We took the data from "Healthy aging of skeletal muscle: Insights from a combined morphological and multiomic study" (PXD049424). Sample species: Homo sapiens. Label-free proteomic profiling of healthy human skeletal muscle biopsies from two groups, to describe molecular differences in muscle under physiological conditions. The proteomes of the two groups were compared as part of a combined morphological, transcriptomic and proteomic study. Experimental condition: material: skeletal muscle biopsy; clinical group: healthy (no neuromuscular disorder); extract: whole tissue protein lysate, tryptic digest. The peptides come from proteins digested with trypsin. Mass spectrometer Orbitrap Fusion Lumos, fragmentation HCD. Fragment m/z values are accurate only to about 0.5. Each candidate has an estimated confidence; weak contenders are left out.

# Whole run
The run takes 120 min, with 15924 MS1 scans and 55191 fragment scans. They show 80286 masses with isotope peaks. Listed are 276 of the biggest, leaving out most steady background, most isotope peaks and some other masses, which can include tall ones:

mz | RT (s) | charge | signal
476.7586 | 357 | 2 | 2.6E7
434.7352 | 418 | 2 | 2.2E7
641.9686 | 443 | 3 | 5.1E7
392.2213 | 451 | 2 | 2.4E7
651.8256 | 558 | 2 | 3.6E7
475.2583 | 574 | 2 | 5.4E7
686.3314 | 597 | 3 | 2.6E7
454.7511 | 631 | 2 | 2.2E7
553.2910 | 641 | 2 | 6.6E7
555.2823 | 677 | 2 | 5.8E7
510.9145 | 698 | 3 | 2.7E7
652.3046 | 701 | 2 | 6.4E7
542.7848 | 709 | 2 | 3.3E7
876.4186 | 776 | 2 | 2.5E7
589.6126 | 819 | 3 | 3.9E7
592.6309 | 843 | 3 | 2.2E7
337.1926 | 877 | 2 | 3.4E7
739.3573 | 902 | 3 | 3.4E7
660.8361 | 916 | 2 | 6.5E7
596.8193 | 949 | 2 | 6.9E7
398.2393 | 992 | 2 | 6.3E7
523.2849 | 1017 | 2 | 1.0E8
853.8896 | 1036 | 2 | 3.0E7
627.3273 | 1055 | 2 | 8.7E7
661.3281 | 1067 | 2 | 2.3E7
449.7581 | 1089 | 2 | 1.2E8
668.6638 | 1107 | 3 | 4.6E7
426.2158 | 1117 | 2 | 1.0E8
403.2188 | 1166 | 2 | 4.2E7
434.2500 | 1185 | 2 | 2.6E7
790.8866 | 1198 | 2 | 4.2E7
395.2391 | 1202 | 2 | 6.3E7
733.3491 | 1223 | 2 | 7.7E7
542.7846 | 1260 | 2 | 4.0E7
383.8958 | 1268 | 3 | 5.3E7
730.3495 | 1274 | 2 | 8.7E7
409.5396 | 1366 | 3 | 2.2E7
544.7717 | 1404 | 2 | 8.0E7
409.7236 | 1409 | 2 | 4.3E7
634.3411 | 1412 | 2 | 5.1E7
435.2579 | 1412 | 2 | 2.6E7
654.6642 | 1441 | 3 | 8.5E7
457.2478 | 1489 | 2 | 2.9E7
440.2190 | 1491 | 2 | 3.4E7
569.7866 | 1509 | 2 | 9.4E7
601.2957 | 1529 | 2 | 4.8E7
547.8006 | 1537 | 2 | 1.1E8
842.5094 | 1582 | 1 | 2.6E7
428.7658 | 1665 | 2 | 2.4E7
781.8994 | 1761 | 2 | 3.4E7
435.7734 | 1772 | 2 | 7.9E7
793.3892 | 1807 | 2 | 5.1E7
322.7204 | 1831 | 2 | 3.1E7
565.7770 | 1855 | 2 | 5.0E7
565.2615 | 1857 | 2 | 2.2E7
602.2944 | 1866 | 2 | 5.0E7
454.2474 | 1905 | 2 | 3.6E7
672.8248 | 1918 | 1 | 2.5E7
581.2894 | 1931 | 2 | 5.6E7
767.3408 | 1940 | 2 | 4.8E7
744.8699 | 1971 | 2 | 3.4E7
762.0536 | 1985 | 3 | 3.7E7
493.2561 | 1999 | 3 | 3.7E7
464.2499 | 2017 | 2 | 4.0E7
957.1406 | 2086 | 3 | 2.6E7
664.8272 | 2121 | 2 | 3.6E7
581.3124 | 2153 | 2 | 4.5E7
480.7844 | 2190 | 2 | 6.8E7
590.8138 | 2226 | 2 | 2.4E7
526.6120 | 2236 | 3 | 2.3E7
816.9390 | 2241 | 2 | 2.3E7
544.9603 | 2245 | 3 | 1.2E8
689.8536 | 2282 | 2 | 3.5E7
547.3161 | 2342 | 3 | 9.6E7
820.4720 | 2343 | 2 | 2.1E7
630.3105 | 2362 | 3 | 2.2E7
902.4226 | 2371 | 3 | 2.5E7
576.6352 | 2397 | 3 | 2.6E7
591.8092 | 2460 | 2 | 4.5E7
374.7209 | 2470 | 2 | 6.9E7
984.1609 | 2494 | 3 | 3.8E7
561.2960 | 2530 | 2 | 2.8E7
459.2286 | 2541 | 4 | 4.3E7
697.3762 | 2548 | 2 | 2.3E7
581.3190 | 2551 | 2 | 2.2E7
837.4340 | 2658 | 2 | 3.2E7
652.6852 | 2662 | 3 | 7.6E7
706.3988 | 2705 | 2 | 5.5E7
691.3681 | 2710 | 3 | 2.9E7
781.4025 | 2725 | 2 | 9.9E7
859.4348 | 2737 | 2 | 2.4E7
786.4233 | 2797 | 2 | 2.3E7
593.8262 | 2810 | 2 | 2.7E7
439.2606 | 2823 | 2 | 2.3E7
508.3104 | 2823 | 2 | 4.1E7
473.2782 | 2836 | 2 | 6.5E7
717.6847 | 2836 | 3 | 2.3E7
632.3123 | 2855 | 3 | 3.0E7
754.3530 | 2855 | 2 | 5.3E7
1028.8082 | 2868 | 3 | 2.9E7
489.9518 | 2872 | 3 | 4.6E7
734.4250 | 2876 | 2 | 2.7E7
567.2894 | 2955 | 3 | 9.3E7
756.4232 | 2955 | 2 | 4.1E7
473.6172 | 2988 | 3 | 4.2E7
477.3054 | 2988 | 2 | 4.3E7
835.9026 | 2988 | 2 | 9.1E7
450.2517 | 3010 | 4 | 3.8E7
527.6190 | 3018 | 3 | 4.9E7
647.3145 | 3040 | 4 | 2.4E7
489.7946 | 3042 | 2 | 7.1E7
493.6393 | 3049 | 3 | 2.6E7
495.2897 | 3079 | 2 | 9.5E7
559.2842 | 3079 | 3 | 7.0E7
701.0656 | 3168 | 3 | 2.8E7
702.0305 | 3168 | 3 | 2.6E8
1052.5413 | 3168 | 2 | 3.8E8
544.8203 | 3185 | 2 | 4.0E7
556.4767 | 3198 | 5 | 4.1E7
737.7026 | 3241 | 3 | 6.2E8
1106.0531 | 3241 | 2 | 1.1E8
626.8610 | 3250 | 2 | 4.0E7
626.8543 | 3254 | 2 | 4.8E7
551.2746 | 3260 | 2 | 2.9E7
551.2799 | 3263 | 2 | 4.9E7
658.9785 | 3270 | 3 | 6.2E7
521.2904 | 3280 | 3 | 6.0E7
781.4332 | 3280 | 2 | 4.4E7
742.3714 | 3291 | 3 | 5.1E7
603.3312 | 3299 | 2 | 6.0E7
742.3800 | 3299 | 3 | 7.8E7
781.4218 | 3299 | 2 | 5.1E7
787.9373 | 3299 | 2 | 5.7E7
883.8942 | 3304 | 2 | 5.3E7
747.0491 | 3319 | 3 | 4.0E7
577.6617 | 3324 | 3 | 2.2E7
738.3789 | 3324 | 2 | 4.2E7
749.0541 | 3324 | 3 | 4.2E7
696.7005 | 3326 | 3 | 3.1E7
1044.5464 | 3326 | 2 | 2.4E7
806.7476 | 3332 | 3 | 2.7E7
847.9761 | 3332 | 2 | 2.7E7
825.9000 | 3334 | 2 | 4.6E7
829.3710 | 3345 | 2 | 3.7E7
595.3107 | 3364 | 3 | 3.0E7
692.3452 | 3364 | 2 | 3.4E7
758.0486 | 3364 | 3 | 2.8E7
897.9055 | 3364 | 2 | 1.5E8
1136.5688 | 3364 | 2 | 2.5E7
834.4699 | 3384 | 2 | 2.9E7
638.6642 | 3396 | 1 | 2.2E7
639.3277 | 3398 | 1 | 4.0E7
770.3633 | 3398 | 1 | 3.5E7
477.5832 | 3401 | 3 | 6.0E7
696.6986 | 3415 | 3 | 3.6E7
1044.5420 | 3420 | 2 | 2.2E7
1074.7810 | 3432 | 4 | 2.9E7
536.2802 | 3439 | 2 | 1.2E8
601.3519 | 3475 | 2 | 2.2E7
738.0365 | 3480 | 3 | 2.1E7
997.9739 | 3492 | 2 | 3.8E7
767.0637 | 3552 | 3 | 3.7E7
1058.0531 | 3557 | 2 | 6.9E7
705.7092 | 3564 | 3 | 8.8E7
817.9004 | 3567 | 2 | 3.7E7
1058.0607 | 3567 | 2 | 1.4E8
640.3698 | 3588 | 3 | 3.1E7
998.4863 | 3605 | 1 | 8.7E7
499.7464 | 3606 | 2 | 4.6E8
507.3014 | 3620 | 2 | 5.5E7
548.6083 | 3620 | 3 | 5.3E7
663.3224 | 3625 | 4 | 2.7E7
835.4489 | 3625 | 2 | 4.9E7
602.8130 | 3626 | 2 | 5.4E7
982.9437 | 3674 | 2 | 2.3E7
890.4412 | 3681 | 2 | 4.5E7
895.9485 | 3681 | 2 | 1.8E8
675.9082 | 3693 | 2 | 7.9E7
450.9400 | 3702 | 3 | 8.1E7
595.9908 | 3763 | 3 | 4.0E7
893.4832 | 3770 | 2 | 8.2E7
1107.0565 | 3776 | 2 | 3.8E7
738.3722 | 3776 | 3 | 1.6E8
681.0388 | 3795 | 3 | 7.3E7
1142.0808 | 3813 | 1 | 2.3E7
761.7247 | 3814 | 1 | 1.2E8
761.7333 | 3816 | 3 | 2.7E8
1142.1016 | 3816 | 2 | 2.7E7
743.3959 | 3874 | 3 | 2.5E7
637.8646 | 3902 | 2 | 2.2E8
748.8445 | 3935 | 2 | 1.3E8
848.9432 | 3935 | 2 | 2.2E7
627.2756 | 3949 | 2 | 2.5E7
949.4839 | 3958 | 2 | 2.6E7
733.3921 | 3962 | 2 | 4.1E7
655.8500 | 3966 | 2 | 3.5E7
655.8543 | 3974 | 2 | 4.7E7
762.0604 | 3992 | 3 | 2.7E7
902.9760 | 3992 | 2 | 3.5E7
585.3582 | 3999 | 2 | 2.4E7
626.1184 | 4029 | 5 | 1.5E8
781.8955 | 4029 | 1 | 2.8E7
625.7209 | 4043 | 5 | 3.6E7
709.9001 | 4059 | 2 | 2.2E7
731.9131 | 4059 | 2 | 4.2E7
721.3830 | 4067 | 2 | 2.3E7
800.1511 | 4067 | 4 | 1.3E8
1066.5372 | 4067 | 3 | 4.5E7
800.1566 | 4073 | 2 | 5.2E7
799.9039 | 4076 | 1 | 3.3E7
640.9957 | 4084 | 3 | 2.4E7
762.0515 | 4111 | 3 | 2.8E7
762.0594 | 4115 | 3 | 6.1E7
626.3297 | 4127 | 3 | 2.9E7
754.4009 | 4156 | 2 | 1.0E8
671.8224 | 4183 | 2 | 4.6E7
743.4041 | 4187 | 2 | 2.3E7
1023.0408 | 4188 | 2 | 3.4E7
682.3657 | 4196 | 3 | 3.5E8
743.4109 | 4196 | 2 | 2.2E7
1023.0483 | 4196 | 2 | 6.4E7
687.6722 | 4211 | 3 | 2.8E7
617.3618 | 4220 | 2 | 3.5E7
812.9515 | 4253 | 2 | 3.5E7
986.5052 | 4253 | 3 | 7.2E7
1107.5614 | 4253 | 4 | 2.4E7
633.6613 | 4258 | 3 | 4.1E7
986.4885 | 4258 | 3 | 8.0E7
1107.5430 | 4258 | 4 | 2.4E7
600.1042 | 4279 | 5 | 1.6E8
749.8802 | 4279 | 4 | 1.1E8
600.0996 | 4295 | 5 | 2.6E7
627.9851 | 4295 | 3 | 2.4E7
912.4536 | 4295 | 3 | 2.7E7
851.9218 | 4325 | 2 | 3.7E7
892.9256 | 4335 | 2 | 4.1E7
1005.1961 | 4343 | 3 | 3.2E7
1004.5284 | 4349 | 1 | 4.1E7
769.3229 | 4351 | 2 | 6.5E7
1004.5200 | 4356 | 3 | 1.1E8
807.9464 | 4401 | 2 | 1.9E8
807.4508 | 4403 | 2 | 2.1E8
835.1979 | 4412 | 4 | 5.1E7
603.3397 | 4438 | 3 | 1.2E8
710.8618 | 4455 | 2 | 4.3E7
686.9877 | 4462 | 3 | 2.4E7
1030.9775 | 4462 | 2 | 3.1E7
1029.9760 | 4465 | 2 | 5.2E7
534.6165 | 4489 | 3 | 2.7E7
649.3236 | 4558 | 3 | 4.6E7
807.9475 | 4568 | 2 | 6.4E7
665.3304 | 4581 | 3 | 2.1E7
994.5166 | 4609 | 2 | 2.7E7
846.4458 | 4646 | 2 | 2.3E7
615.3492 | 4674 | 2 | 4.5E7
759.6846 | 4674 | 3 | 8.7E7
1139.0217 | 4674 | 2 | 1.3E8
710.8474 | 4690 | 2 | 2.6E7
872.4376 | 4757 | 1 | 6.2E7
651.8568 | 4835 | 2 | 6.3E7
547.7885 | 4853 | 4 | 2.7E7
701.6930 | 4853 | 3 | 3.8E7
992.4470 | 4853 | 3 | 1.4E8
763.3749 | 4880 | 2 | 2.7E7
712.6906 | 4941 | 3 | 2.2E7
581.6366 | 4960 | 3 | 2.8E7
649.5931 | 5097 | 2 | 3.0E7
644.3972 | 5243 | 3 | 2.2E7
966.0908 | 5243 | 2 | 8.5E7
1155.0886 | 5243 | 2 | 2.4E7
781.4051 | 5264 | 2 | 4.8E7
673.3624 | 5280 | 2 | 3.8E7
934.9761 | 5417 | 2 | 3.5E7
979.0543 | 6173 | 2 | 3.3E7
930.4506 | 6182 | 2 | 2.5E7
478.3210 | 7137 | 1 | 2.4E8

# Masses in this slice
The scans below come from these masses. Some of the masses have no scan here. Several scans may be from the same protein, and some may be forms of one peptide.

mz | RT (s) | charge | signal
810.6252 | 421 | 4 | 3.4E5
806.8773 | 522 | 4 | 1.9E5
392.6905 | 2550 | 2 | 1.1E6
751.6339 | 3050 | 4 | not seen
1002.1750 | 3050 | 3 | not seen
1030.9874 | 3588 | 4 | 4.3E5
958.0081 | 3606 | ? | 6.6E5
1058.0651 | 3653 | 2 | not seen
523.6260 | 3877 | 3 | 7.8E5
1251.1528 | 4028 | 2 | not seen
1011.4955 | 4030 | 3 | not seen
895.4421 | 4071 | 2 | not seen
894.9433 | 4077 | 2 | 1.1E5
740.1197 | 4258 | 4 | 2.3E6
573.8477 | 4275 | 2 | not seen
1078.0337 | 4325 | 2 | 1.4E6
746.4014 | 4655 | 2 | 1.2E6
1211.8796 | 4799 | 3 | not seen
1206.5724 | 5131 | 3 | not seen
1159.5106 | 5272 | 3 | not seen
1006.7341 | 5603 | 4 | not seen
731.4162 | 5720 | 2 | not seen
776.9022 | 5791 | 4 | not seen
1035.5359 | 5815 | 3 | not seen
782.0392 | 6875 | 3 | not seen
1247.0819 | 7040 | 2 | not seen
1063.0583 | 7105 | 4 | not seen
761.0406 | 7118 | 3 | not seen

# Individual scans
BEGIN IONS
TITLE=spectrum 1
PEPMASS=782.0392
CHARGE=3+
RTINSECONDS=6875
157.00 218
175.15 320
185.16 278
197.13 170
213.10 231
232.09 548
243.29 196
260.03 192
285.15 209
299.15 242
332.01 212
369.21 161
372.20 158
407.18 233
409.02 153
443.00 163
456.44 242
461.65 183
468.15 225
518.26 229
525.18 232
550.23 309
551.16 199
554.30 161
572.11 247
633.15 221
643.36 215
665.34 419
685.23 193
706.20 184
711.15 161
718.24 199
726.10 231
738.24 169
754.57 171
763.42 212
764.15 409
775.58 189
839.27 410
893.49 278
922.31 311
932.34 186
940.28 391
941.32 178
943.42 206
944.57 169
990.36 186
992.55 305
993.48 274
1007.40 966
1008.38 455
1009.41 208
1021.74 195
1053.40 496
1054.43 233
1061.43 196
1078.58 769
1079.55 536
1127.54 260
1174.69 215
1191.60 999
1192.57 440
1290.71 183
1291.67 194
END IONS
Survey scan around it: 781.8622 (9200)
Peak identities: y(1)+ at 175.15; a(2)+ at 232.09; b(2)+ at 260.03; b(3)+ at 407.18; y(4)+ at 550.23; b(11)++ at 633.15; y(5)+ at 665.34; b(6)-H2O+ at 706.20; b(13)++ at 726.10; b(7)+ at 839.27; y(7)+ at 893.49; b(8)-H2O+ at 922.31; b(8)+ at 940.28; b(8)+ isotope at 941.32; y(8)+ at 1007.40; y(8)+ isotope at 1008.38; b(9)+ at 1053.40; b(9)+ isotope at 1054.43; y(9)+ at 1078.58; y(9)+ isotope at 1079.55; y(10)+ at 1191.60; y(10)+ isotope at 1192.57; y(11)+ at 1290.71
Putative peptide: C(cam)VFMDADTLVLANIDDLFDR with an M+1 precursor
Certainty: 98%

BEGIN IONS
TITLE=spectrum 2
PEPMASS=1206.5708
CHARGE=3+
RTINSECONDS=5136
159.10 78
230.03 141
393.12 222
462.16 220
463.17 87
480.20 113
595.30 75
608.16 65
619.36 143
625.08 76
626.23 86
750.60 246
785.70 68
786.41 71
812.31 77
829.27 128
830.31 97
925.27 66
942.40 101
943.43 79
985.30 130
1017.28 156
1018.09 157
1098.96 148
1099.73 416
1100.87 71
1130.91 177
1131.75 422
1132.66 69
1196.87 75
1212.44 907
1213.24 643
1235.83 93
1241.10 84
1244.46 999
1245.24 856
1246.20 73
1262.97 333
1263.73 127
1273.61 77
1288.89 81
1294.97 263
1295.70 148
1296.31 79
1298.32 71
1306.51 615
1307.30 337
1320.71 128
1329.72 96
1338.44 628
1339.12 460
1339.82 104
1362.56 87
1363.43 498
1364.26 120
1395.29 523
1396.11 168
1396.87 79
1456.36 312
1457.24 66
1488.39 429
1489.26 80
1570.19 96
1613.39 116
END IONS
Peak identities: W immonium at 159.10; b(2)+ at 230.03; b(3)+ at 393.12; b(4)-H2O+ at 462.16; b(4)+ at 480.20; y(10)++ at 595.30; y(5)+ at 619.36; b(5)-H2O+ at 625.08; b(5)-NH3+ at 626.23; y(14)++ at 786.41; b(6)-NH3+ at 812.31; b(6)+ at 829.27; b(7)-NH3+ at 925.27; b(7)+ at 942.40; y(18)++ at 1017.28; b(19)-H2O++ at 1098.96; y(20)++ at 1131.75; y(22)-H2O++ at 1235.83; y(22)++ at 1244.46; y(11)-NH3+ at 1273.61; y(23)++ at 1294.97; y(24)-H2O++ at 1329.72; y(24)++ at 1339.12; y(25)++ at 1395.29; y(26)++ at 1488.39; y(27)++ at 1570.19; y(28)++ or b(28)-H2O++ at 1613.39
Putative peptide: NDYSYWLSTPEPMPM(ox)SMAPITGEN(deam)IRPFISR
Certainty: 30%
Could also be: NDYSYWLSTPEPMPMSM(ox)APITGEN(deam)IRPFISR, 30%; NDYSYWLSTPEPMP(ox)MSMAPITGEN(deam)IRPFISR, 20%
Positional isomers that this scan does not fully resolve.

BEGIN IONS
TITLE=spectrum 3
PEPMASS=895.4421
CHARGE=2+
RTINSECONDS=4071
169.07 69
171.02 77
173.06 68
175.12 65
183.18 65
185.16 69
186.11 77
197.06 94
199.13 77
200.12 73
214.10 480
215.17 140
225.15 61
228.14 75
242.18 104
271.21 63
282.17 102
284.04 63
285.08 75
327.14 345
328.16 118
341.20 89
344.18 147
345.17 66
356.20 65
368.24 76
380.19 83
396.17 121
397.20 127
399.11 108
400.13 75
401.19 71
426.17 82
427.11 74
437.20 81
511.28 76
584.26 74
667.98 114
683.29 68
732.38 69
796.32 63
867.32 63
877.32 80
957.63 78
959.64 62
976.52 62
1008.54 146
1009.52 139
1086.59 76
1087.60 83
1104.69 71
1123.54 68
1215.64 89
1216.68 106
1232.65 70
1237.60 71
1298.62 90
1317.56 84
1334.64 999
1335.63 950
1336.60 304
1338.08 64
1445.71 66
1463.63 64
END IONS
Peak identities: y(1)+ at 175.12; a(2)+ at 186.11; b(2)-NH3+ at 197.06; b(2)+ at 214.10; b(3)+ at 327.14; y(3)+ or b(4)-H2O+ at 437.20; y(4)+ at 584.26; y(10)++ at 667.98; b(8)-H2O+ or y(6)-NH3+ at 877.32; y(7)+ at 1008.54; y(8)+ at 1123.54; y(9)+ at 1237.60; y(10)-NH3+ at 1317.56; y(10)+ at 1334.64; y(10)+ isotope at 1335.63; y(11)-NH3+ at 1445.71
Putative peptide: VNLQPNDNYFFYVR with an M+1 precursor
Certainty: 98%

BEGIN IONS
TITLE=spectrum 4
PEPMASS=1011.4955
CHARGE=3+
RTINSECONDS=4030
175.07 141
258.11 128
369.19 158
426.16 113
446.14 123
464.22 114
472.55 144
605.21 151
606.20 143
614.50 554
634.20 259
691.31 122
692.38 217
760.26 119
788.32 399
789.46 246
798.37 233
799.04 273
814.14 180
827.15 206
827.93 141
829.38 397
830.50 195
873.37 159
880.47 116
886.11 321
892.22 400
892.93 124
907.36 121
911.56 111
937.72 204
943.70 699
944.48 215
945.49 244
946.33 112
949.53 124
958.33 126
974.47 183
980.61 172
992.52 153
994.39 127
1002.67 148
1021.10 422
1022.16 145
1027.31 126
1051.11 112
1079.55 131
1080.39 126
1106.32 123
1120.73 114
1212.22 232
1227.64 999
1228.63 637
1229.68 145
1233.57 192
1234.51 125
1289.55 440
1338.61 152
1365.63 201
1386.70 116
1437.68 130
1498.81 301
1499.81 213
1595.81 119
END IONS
Peak identities: y(1)+ at 175.07; y(2)-H2O+ at 258.11; y(11)++ at 614.50; b(15)++ at 691.31; y(6)+ at 692.38; y(15)++ at 798.37; y(16)++ at 827.15; y(7)+ at 829.38; y(7)+ isotope at 830.50; y(17)++ at 892.93; y(29)+++ at 943.70; y(8)+ at 944.48; b(11)-H2O+ at 974.47; b(11)+ at 992.52; y(20)++ at 1021.10; y(22)++ at 1106.32; y(24)++ at 1212.22; y(11)+ at 1227.64; y(11)+ isotope at 1228.63; y(26)++ at 1289.55; b(16)+ at 1437.68; y(14)+ at 1498.81; y(14)+ isotope at 1499.81; y(15)+ at 1595.81
Putative peptide: GFPGPPGPDGLP(ox)GSMGPP(ox)GTPSVDHGFLVTR
Certainty: 35%

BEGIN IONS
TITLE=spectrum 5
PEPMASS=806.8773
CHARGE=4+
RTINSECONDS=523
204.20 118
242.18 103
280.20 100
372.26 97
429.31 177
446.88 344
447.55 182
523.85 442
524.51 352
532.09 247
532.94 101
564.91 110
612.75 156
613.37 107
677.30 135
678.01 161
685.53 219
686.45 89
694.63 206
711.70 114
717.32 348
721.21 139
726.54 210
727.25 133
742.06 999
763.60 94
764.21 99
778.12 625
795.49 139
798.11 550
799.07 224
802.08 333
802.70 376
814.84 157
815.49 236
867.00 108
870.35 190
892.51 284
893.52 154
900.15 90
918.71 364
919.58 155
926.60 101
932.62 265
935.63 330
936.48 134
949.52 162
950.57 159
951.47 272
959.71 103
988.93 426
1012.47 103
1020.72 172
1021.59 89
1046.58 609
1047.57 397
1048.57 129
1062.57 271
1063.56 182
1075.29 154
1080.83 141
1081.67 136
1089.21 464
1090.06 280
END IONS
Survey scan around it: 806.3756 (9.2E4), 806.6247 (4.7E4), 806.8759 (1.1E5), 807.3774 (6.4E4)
Peak identities: nothing assigned
Putative peptide: unknown

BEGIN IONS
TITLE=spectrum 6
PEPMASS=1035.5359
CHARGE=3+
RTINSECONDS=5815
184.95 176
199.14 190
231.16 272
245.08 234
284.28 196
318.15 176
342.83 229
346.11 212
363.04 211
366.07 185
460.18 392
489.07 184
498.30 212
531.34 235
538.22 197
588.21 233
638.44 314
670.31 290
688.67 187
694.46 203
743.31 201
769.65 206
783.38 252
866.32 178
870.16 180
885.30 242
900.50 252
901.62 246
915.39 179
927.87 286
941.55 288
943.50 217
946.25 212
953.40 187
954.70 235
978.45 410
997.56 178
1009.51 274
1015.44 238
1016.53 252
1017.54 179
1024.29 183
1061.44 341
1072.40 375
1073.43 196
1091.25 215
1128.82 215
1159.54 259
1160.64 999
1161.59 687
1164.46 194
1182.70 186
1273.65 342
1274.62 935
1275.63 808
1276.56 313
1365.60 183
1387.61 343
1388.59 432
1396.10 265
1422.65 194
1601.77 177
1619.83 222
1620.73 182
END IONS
Peak identities: b(9)++ at 531.34; y(5)-NH3+ at 588.21; b(6)+ at 670.31; y(13)++ at 694.46; y(8)+ at 900.50; b(8)-NH3+ at 915.39; y(9)-H2O+ at 997.56; y(9)+ at 1015.44; b(9)+ at 1061.44; y(10)+ at 1072.40; y(10)+ isotope at 1073.43; y(11)+ at 1159.54; b(10)+ at 1160.64; b(10)+ isotope at 1161.59; b(11)+ at 1273.65; y(12)+ at 1274.62; y(12)+ isotope at 1275.63; y(13)+ at 1387.61; y(15)+ at 1601.77
Putative peptide: KVLETVFDEVIMVDVLDSGDSAHLTLMK
Certainty: 90%

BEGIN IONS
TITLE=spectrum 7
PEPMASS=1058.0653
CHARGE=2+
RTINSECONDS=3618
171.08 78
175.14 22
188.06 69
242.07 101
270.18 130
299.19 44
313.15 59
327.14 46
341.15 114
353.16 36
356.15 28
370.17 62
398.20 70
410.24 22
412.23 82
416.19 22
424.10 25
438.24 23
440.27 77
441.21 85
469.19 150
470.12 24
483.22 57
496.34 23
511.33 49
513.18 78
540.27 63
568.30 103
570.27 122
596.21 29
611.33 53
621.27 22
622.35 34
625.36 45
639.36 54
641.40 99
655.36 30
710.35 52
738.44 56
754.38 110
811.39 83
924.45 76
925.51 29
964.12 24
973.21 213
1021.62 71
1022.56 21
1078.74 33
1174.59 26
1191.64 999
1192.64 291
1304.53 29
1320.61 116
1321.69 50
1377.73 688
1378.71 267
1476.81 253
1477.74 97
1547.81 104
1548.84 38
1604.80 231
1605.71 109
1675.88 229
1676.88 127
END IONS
Peak identities: nothing assigned
Putative peptide: none found

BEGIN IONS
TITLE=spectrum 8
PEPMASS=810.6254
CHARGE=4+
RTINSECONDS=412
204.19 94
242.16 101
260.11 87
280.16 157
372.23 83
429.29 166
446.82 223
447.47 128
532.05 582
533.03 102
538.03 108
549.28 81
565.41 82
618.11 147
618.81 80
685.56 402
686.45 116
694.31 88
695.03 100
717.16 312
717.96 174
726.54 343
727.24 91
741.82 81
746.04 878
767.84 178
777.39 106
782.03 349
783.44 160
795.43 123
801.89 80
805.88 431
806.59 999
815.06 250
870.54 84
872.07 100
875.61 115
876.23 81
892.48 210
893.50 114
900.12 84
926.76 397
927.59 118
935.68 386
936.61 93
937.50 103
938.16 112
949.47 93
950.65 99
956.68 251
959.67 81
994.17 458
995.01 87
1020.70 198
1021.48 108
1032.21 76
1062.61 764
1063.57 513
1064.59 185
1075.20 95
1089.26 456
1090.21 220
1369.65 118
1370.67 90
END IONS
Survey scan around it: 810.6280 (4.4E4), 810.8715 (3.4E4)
Peak identities: nothing assigned
Putative peptide: no peptide assigned

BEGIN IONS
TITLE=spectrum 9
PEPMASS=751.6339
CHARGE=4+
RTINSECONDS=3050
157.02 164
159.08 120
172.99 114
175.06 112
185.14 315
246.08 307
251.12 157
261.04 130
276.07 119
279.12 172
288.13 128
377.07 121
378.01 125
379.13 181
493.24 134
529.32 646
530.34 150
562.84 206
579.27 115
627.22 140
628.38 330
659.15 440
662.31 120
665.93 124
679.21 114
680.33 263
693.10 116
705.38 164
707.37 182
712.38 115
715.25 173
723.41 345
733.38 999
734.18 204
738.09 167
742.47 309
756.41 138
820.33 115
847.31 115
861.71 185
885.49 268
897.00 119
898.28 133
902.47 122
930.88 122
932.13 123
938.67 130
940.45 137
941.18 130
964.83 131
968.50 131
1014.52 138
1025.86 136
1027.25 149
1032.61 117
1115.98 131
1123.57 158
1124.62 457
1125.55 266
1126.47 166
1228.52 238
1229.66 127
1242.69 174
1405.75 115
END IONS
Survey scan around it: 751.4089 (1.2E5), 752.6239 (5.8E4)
Peak identities: a(2)+ or y(1)-H2O+ at 157.02; y(1)+ at 175.06; b(2)+ at 185.14; y(2)+ at 288.13; y(5)+ at 529.32; y(5)+ isotope at 530.34; y(6)+ at 628.38; y(7)+ at 756.41; y(8)+ at 885.49; b(17)++ at 938.67; y(25)+++ at 940.45; y(9)+ at 1014.52; b(20)++ at 1124.62; y(11)+ at 1242.69; y(12)+ at 1405.75
Putative peptide: LAIEAGFHHIDSAHVYNNEEQVGLAIR
Certainty: 90%

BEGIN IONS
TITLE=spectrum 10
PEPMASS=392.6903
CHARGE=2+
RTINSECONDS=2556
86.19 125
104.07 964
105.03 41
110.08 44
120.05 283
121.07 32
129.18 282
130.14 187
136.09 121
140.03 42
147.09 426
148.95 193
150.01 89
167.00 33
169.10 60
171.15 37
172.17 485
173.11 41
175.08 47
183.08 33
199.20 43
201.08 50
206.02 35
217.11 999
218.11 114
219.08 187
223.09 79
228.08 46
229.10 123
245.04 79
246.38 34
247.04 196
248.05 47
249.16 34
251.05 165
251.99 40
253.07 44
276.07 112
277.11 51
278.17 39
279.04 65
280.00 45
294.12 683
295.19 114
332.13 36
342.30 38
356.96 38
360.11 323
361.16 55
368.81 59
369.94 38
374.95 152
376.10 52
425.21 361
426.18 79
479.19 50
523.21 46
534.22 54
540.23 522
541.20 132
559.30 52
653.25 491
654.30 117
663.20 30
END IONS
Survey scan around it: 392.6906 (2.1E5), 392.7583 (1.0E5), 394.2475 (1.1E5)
Peak identities: nothing assigned
Putative peptide: no peptide assigned

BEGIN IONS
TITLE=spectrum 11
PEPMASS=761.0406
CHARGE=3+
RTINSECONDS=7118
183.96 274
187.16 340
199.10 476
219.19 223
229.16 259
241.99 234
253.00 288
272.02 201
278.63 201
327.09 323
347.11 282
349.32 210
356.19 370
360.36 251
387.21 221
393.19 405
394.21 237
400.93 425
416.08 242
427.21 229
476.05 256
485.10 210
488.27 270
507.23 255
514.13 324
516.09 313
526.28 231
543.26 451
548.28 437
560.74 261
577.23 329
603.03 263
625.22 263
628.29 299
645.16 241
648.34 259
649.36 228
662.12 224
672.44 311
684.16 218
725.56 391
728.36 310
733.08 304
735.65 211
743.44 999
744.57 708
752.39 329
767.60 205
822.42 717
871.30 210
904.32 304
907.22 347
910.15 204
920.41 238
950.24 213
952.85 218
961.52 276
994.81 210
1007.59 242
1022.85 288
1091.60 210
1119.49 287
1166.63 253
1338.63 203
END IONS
Peak identities: nothing assigned
Putative peptide: not identified

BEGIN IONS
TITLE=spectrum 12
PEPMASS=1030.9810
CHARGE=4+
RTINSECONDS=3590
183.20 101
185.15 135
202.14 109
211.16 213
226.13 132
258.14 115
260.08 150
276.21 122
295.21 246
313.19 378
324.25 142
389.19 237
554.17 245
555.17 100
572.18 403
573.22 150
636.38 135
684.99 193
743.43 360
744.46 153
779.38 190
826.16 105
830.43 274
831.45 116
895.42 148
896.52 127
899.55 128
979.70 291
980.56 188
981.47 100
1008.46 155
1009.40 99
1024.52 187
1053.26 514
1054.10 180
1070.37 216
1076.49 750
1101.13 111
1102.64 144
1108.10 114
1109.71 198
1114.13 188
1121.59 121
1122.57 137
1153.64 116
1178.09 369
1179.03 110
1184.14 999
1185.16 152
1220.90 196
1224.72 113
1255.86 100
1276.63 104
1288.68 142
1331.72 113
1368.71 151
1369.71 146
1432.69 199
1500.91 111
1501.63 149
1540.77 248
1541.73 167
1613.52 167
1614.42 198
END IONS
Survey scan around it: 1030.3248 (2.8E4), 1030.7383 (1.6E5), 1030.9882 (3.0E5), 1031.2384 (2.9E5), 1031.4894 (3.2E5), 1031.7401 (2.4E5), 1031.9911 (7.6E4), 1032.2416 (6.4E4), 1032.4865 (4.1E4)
Peak identities: y(2)-H2O+ at 258.14; b(3)+ at 260.08; y(2)+ at 276.21; y(3)+ at 389.19; b(6)-H2O+ at 554.17; b(6)+ at 572.18; b(6)+ isotope at 573.22; y(14)++ at 684.99; y(7)+ at 743.43; y(7)+ isotope at 744.46; y(8)+ at 830.43; y(8)+ isotope at 831.45; b(9)+ at 895.42; y(18)++ at 899.55; y(19)++ at 979.70; y(10)+ at 1024.52; y(20)++ at 1053.26; y(30)+++ at 1076.49; y(21)++ at 1109.71; y(31)+++ at 1114.13; b(11)+ at 1121.59; y(11)+ or b(21)-H2O++ at 1153.64; y(33)-H2O+++ at 1178.09; y(33)+++ at 1184.14; y(35)+++ at 1255.86; y(24)++ at 1288.68; y(14)+ at 1368.71; y(14)+ isotope at 1369.71; b(14)+ at 1432.69; y(28)++ at 1500.91; y(16)+ at 1540.77; y(16)+ isotope at 1541.73
Putative peptide: SGDPSQPLLPQ(deam)HSSLETQLFC(cam)EQGDGGTEGHSPSGILEK
Certainty: 40%
Could also be: SGDPSQPLLPQHSSLETQLFC(cam)EQ(deam)GDGGTEGHSPSGILEK, 20%; SGDPSQPLLPQHSSLETQ(deam)LFC(cam)EQGDGGTEGHSPSGILEK, 15%; SGDPSQPLLPQHSSLETQLFC(cam)EQGDGGTEGHSPSGILEK with an M+1 precursor, 10%

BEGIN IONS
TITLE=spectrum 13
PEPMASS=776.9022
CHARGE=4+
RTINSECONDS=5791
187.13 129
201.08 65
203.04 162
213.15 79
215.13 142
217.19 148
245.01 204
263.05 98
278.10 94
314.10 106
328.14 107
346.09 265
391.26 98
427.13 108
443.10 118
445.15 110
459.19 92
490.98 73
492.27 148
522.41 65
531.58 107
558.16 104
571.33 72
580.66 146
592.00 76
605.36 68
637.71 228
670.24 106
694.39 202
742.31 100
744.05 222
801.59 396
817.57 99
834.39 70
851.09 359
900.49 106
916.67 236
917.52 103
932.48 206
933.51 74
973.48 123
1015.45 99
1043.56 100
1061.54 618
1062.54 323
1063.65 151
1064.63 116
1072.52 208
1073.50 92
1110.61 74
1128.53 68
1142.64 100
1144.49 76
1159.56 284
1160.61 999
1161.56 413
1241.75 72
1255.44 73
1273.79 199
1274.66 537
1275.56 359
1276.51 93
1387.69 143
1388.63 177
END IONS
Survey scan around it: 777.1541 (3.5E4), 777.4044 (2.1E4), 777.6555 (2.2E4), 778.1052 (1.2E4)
The same neutral mass as scan 6, at another charge and at about the same time. Recurring here: that scan's b(10)+, b(11)+, y(8)+, y(9)+, y(10)+, y(11)+, y(12)+ and y(13)+.
Peak identities: y(2)+ at 278.10; y(3)+ at 391.26; y(4)+ at 492.27; b(9)++ at 531.58; b(5)+ at 571.33; y(5)+ at 605.36; y(12)++ or b(11)++ at 637.71; y(6)+ at 742.31; y(14)++ at 744.05; y(15)++ at 801.59; b(7)+ at 817.57; b(23)+++ at 834.39; y(16)++ at 851.09; y(8)+ at 900.49; y(17)++ at 916.67; b(8)+ at 932.48; b(8)+ isotope at 933.51; b(17)++ or y(18)++ at 973.48; y(9)+ at 1015.45; b(9)-H2O+ at 1043.56; b(9)+ at 1061.54; b(9)+ isotope at 1062.54; y(10)+ at 1072.52; y(10)+ isotope at 1073.50; b(10)-H2O+ or y(11)-NH3+ at 1142.64; y(21)++ at 1144.49; y(11)+ at 1159.56; b(10)+ at 1160.61; b(10)+ isotope at 1161.56; b(23)-H2O++ at 1241.75; b(11)+ at 1273.79; y(12)+ at 1274.66; y(12)+ isotope at 1275.56; y(13)+ at 1387.69
Putative peptide: KVLETVFDEVIMVDVLDSGDSAHLTLMK
Certainty: 99%

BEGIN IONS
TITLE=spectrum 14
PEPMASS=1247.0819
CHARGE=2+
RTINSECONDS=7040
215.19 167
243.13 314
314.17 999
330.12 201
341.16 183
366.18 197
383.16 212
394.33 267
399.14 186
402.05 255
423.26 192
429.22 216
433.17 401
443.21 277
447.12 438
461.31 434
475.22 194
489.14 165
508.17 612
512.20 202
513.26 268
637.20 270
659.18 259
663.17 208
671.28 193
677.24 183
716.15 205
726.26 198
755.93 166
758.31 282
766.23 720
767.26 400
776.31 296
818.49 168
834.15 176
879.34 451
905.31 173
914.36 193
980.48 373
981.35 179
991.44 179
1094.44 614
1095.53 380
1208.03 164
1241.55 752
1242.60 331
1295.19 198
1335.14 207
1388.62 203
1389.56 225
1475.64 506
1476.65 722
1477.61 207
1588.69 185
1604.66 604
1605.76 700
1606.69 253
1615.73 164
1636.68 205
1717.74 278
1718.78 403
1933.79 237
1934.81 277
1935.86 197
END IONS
Peak identities: a(2)+ at 215.19; b(2)+ at 243.13; b(3)+ at 314.17; y(3)+ at 394.33; a(4)+ at 433.17; b(4)-H2O+ at 443.21; b(4)+ at 461.31; y(4)+ at 508.17; y(5)+ at 637.20; b(7)-H2O+ at 758.31; y(6)+ at 766.23; y(6)+ isotope at 767.26; b(7)+ at 776.31; y(7)+ at 879.34; y(8)+ at 980.48; y(8)+ isotope at 981.35; y(9)+ at 1094.44; y(9)+ isotope at 1095.53; y(10)+ at 1241.55; y(10)+ isotope at 1242.60; y(11)+ at 1388.62; y(12)+ at 1475.64; y(13)+ at 1604.66; y(13)+ isotope at 1605.76; y(14)+ at 1717.74; y(16)+ at 1933.79; y(16)+ isotope at 1934.81
Putative peptide: IEAFVSEIESFFNTIEENC(cam)SK
Certainty: 99%

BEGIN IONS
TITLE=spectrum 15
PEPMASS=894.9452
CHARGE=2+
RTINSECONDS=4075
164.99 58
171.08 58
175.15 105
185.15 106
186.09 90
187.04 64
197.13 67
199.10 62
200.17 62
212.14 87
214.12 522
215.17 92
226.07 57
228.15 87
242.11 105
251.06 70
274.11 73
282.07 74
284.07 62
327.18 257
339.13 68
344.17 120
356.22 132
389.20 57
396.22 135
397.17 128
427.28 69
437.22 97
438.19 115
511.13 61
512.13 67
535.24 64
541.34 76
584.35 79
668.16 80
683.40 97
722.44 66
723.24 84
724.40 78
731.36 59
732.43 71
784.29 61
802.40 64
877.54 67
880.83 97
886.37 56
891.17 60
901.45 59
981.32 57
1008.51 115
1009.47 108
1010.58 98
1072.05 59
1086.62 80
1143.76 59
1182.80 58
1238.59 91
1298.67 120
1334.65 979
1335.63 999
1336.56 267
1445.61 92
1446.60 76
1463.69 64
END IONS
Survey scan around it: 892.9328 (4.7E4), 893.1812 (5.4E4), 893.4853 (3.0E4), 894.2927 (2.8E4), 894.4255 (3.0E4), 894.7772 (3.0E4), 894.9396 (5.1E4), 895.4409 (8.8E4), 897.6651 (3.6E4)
Peak identities: y(1)+ at 175.15; b(2)-NH3+ at 197.13; b(2)+ at 214.12; y(2)+ at 274.11; b(3)+ at 327.18; a(4)+ at 427.28; y(3)+ or b(4)-H2O+ at 437.22; b(4)-NH3+ at 438.19; b(5)-NH3+ at 535.24; y(4)+ at 584.35; y(5)+ at 731.36; y(7)+ at 1008.51; y(10)+ at 1334.65; b(11)-NH3+ at 1335.63; b(11)-NH3+ isotope at 1336.56; y(11)-NH3+ at 1445.61; y(11)-NH3+ isotope at 1446.60
Putative peptide: VNLQPNDNYFFYVR
Certainty: 90%

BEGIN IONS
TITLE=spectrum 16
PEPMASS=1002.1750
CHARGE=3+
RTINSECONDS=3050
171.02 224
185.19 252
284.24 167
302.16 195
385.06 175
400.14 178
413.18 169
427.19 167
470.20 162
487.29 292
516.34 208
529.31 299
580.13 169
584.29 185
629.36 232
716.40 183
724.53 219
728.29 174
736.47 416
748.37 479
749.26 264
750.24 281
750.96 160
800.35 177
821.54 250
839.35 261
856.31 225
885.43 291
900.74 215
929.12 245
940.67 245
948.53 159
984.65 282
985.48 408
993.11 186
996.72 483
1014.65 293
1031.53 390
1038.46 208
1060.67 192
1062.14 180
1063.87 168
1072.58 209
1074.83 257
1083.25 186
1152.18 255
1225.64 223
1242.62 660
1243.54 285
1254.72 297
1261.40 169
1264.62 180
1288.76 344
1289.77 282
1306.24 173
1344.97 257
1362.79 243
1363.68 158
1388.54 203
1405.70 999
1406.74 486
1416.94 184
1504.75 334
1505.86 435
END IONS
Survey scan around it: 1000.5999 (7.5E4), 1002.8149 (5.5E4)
Peak identities: b(2)+ at 185.19; b(4)+ at 427.19; y(5)+ at 529.31; b(14)++ or b(20)+++ at 750.24; b(15)++ at 800.35; y(14)++ at 821.54; b(8)+ at 839.35; y(8)+ at 885.43; y(25)+++ at 940.67; y(18)++ or y(9)+ at 1014.65; y(19)++ at 1083.25; y(11)+ at 1242.62; y(11)+ isotope at 1243.54; y(23)++ at 1288.76; b(13)+ at 1362.79; b(13)+ isotope at 1363.68; y(12)+ at 1405.70; y(12)+ isotope at 1406.74; y(13)+ at 1504.75
Putative peptide: LAIEAGFHHIDSAHVYNNEEQVGLAIR with an M+1 precursor
Certainty: 70%

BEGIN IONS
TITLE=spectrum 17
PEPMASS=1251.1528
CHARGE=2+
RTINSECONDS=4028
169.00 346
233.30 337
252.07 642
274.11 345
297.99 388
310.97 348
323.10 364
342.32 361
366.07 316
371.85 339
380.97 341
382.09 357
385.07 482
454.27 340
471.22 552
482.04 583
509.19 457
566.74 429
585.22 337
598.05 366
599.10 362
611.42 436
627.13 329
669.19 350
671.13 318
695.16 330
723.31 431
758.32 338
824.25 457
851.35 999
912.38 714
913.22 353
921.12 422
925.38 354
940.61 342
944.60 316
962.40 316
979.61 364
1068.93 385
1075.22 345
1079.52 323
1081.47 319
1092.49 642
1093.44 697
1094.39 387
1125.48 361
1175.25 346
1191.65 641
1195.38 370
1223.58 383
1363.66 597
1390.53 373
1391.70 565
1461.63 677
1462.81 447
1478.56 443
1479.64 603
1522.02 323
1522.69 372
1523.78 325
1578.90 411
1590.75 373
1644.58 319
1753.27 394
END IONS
Peak identities: b(3)+ at 252.07; y(3)+ at 380.97; b(6)+ at 585.22; y(6)+ at 723.31; y(7)+ at 851.35; b(9)+ at 912.38; b(9)+ isotope at 913.22; y(9)+ at 1092.49; b(11)-H2O+ at 1093.44; b(11)-H2O+ isotope at 1094.39; y(20)++ at 1125.48; y(10)+ at 1191.65; y(12)+ at 1390.53; y(13)+ at 1461.63; y(13)+ isotope at 1462.81; b(15)+ at 1522.69; b(15)+ isotope at 1523.78
Putative peptide: GPPVSFQQAQAQAVLQQTQLSM(ox)K
Certainty: 90%

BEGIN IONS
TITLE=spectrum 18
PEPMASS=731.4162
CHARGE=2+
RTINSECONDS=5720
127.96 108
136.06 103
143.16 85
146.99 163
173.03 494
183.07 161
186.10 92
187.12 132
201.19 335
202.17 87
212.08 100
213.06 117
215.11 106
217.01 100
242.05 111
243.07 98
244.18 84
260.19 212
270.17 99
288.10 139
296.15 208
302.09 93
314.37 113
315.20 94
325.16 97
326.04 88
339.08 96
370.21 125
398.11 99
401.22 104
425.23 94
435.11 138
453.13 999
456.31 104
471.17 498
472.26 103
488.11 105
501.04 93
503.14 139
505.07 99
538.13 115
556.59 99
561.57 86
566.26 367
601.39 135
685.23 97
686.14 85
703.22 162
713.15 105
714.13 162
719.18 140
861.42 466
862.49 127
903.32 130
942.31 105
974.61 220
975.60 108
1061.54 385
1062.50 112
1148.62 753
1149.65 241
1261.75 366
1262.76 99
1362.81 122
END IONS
Peak identities: y(1)+ at 146.99; a(2)+ at 173.03; b(2)-H2O+ at 183.07; b(2)+ at 201.19; y(2)+ at 260.19; b(3)-H2O+ at 296.15; b(4)+ at 401.22; y(5)+ or b(6)+ at 601.39; y(7)+ or b(8)+ at 861.42; y(8)+ at 974.61; y(8)+ isotope at 975.60; y(9)+ at 1061.54; y(9)+ isotope at 1062.50; y(10)+ at 1148.62; y(10)+ isotope at 1149.65; y(11)+ at 1261.75; y(11)+ isotope at 1262.76; y(12)+ at 1362.81
Putative peptide: VTLSSLMEELVLK
Certainty: 99%

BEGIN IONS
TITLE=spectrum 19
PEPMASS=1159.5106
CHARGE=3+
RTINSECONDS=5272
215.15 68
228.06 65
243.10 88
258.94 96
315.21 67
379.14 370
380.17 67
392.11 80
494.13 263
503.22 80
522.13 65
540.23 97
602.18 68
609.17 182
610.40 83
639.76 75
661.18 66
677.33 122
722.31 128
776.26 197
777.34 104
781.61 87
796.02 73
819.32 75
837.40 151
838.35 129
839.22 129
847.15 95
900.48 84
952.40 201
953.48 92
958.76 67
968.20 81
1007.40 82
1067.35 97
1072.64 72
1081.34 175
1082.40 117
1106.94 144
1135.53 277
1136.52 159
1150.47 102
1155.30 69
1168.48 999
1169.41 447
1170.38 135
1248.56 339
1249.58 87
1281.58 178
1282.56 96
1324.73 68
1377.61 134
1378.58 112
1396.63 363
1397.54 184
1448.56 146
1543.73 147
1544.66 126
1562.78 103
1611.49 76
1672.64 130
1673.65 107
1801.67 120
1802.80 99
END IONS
Peak identities: b(3)+ at 315.21; y(3)+ at 379.14; y(3)+ isotope at 380.17; y(4)+ at 494.13; y(5)+ at 609.17; b(6)+ at 677.33; y(6)+ at 722.31; b(7)+ at 776.26; b(7)+ isotope at 777.34; y(7)-H2O+ at 819.32; y(7)+ at 837.40; y(8)+ at 952.40; y(8)+ isotope at 953.48; y(9)+ at 1081.34; y(9)+ isotope at 1082.40; b(10)+ at 1135.53; b(10)+ isotope at 1136.52; y(10)-H2O+ at 1150.47; b(20)++ at 1155.30; y(10)+ at 1168.48; y(10)+ isotope at 1169.41; b(11)+ at 1248.56; b(11)+ isotope at 1249.58; y(11)+ at 1281.58; y(11)+ isotope at 1282.56; b(12)+ at 1377.61; b(12)+ isotope at 1378.58; y(12)+ at 1396.63; y(12)+ isotope at 1397.54; b(13)+ at 1448.56; y(13)+ at 1543.73; b(14)+ at 1562.78; y(14)+ at 1672.64; y(14)+ isotope at 1673.65; y(15)+ at 1801.67; y(15)+ isotope at 1802.80
Putative peptide: KADYQAVDDEIEANLEEFDISEDDIDDGFR
Certainty: 99%

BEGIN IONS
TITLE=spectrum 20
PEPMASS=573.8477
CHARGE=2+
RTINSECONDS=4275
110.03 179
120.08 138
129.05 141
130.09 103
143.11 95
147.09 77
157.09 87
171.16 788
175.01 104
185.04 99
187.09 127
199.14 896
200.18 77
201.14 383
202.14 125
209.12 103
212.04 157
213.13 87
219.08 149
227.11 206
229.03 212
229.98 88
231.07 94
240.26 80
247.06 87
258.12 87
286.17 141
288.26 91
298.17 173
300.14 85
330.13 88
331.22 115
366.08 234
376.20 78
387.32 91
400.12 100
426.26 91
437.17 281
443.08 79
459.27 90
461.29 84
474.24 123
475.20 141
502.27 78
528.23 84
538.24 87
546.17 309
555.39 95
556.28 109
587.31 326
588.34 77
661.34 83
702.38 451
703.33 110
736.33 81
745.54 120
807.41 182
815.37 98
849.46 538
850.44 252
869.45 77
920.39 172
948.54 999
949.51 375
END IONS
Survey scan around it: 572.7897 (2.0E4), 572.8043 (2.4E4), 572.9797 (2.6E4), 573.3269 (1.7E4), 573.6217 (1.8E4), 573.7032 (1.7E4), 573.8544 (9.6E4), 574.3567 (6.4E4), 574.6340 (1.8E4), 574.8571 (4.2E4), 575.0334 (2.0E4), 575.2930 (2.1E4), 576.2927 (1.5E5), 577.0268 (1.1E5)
Peak identities: F immonium at 120.08; y(1)-H2O+ at 157.09; a(2)+ at 171.16; y(1)+ at 175.01; b(2)+ at 199.14; y(2)+ at 288.26; b(3)+ at 298.17; y(3)+ at 387.32; y(4)+ at 474.24; y(5)+ at 587.31; y(5)+ isotope at 588.34; y(6)+ at 702.38; y(6)+ isotope at 703.33; y(7)+ at 849.46; y(7)+ isotope at 850.44; y(8)+ at 948.54; y(8)+ isotope at 949.51
Putative peptide: VVVFDISVIR
Certainty: 99%

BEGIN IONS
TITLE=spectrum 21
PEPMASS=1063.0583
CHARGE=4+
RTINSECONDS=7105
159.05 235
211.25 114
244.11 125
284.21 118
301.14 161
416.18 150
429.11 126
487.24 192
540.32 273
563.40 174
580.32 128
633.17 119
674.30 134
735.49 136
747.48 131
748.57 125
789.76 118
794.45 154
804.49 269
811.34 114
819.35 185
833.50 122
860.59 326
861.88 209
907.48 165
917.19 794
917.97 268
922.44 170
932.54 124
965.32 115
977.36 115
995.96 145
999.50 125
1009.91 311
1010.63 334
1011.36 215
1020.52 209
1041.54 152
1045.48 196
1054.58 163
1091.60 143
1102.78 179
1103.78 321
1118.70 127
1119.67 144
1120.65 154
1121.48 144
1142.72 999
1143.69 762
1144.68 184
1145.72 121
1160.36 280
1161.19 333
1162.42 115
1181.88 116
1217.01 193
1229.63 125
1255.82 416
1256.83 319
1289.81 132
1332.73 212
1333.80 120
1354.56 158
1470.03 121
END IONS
Peak identities: W immonium at 159.05; y(4)+ at 416.18; b(5)+ at 540.32; y(5)+ at 563.40; b(13)++ at 747.48; y(7)+ at 819.35; b(15)++ or b(21)+++ at 860.59; b(16)++ at 917.19; y(8)+ at 932.54; b(9)-H2O+ at 965.32; b(17)++ at 1009.91; y(9)+ at 1045.48; y(10)+ at 1142.72; y(10)+ isotope at 1143.69; b(19)++ at 1160.36; b(20)++ at 1217.01; y(11)+ at 1255.82; y(11)+ isotope at 1256.83; y(12)+ at 1354.56
Putative peptide: SEAHDPNMTHPEFLILWWNIFTTNVLPLLQQFGLVK
Certainty: 99%

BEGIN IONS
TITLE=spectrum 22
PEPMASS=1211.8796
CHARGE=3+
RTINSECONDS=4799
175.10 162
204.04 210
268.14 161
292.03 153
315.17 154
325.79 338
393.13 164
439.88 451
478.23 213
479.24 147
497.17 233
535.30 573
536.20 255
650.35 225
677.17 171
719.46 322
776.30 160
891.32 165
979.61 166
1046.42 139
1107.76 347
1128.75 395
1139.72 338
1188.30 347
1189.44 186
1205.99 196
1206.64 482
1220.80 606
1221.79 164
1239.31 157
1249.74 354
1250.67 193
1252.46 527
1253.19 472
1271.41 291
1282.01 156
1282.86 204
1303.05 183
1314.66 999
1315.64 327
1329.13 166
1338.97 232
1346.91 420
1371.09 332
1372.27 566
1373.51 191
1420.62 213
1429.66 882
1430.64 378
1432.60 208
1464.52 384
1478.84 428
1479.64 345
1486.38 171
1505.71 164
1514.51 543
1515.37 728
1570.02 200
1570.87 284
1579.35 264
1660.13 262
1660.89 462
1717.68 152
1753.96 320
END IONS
Relative to scan 19, this peptide measures about 157.11 Da heavier. Shared peaks include scan 19's b(3)+, b(6)+ and b(7)+.
Peak identities: y(1)+ at 175.10; y(4)++ at 268.14; b(3)+ at 315.17; y(5)++ at 325.79; y(7)++ at 439.88; y(3)+ or b(4)+ at 478.23; y(8)++ at 497.17; y(4)+ at 535.30; y(4)+ isotope at 536.20; y(5)+ at 650.35; b(6)+ at 677.17; y(12)++ at 719.46; b(7)+ at 776.30; b(8)+ at 891.32; y(16)++ at 979.61; y(19)++ at 1128.75; parent-H2O+++ at 1205.99; y(22)++ at 1314.66; y(23)++ at 1372.27; y(24)++ at 1429.66; y(25)++ at 1478.84; y(26)-H2O++ at 1505.71; y(26)++ at 1514.51; y(28)++ at 1660.13; y(29)++ at 1717.68
Putative peptide: KADYQAVDDEIEAN(deam)LEEFDISEDDIDDGFRR
Certainty: 55%

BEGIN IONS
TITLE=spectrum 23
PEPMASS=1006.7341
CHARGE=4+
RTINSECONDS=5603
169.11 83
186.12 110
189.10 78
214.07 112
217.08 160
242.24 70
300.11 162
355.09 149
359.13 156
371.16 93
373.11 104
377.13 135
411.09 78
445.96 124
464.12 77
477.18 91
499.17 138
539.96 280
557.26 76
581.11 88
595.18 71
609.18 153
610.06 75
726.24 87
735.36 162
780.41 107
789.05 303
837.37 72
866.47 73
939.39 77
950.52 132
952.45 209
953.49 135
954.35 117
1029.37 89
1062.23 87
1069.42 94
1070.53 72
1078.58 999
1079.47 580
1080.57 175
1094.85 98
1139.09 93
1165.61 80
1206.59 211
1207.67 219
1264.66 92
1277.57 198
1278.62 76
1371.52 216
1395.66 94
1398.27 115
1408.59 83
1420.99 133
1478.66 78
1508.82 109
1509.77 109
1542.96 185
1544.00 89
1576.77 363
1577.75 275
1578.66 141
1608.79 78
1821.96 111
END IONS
Peak identities: a(2)+ at 189.10; b(2)+ at 217.08; b(3)-H2O+ at 359.13; b(3)+ at 377.13; b(4)+ at 464.12; y(9)++ at 539.96; b(5)-H2O+ at 609.18; b(5)-H2O+ isotope at 610.06; b(6)+ at 726.24; y(6)+ at 735.36; y(14)++ at 789.05; y(24)+++ at 866.47; b(8)+ at 939.39; y(30)+++ at 1062.23; y(9)+ at 1078.58; y(9)+ isotope at 1079.47; y(10)+ at 1206.59; y(11)+ at 1277.57; y(11)+ isotope at 1278.62; y(26)++ at 1371.52; b(13)-H2O+ or y(12)+ at 1408.59; y(27)++ at 1420.99; y(28)++ at 1478.66; y(29)++ at 1542.96; y(14)+ at 1576.77; y(14)+ isotope at 1577.75
Putative peptide: DTC(cam)SYVNVEDVSGAISHLSLGEIPAMAQPFVSSEERK with an M+1 precursor
Certainty: 85%

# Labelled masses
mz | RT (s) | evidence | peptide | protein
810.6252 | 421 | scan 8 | not assigned | -
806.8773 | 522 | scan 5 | not assigned | -
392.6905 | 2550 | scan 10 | not assigned | -
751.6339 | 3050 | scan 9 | LAIEAGFHHIDSAHVYNNEEQVGLAIR | AKR1C2
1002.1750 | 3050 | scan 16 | LAIEAGFHHIDSAHVYNNEEQVGLAIR with an M+1 precursor (uncertain) | AKR1C2, if the peptide is right
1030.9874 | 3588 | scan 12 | SGDPSQPLLPQ(deam)HSSLETQLFC(cam)EQGDGGTEGHSPSGILEK (modification uncertain) | SLC4A1
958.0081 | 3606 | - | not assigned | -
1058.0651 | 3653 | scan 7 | not assigned | -
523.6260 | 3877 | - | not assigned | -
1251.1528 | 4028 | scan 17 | GPPVSFQQAQAQAVLQQTQLSM(ox)K | COL5A3
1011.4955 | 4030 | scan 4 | GFPGPPGPDGLP(ox)GSMGPP(ox)GTPSVDHGFLVTR (only a guess) | COL4A1, if the peptide is right
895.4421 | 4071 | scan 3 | VNLQPNDNYFFYVR with an M+1 precursor | CMYA5
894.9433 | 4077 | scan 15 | VNLQPNDNYFFYVR | CMYA5
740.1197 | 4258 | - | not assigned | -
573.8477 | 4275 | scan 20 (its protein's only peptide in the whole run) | VVVFDISVIR | LRRC2 (rests on one peptide)
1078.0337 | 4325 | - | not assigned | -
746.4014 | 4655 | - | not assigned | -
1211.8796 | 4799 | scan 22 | KADYQAVDDEIEAN(deam)LEEFDISEDDIDDGFRR (uncertain) | CAPN2, if the peptide is right
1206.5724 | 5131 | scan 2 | NDYSYWLSTPEPMPM(ox)SMAPITGEN(deam)IRPFISR (only a guess) | COL4A1, if the peptide is right
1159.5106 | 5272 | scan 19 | KADYQAVDDEIEANLEEFDISEDDIDDGFR | CAPN2
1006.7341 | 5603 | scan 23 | DTC(cam)SYVNVEDVSGAISHLSLGEIPAMAQPFVSSEERK with an M+1 precursor | a variant or close relative of GYG1
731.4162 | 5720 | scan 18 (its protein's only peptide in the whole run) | VTLSSLMEELVLK | TTN (rests on one peptide)
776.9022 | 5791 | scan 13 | KVLETVFDEVIMVDVLDSGDSAHLTLMK | GYG1
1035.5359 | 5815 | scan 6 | KVLETVFDEVIMVDVLDSGDSAHLTLMK | GYG1
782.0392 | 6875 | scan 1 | C(cam)VFMDADTLVLANIDDLFDR with an M+1 precursor | GYG1
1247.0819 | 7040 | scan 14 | IEAFVSEIESFFNTIEENC(cam)SK | CMYA5
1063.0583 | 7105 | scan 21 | SEAHDPNMTHPEFLILWWNIFTTNVLPLLQQFGLVK | GYG1
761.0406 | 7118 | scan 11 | not assigned | -

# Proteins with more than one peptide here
- Scans 1, 6, 13, 21 and 23: 4 peptides of Glycogenin-1 (GYG1, P46976) or of its close relatives.
- Scans 3, 14 and 15: 2 peptides of Cardiomyopathy-associated protein 5 (CMYA5, Q8N3K9). These scans cover residues 3563-3583 and 3864-3877 of its 4069 residues.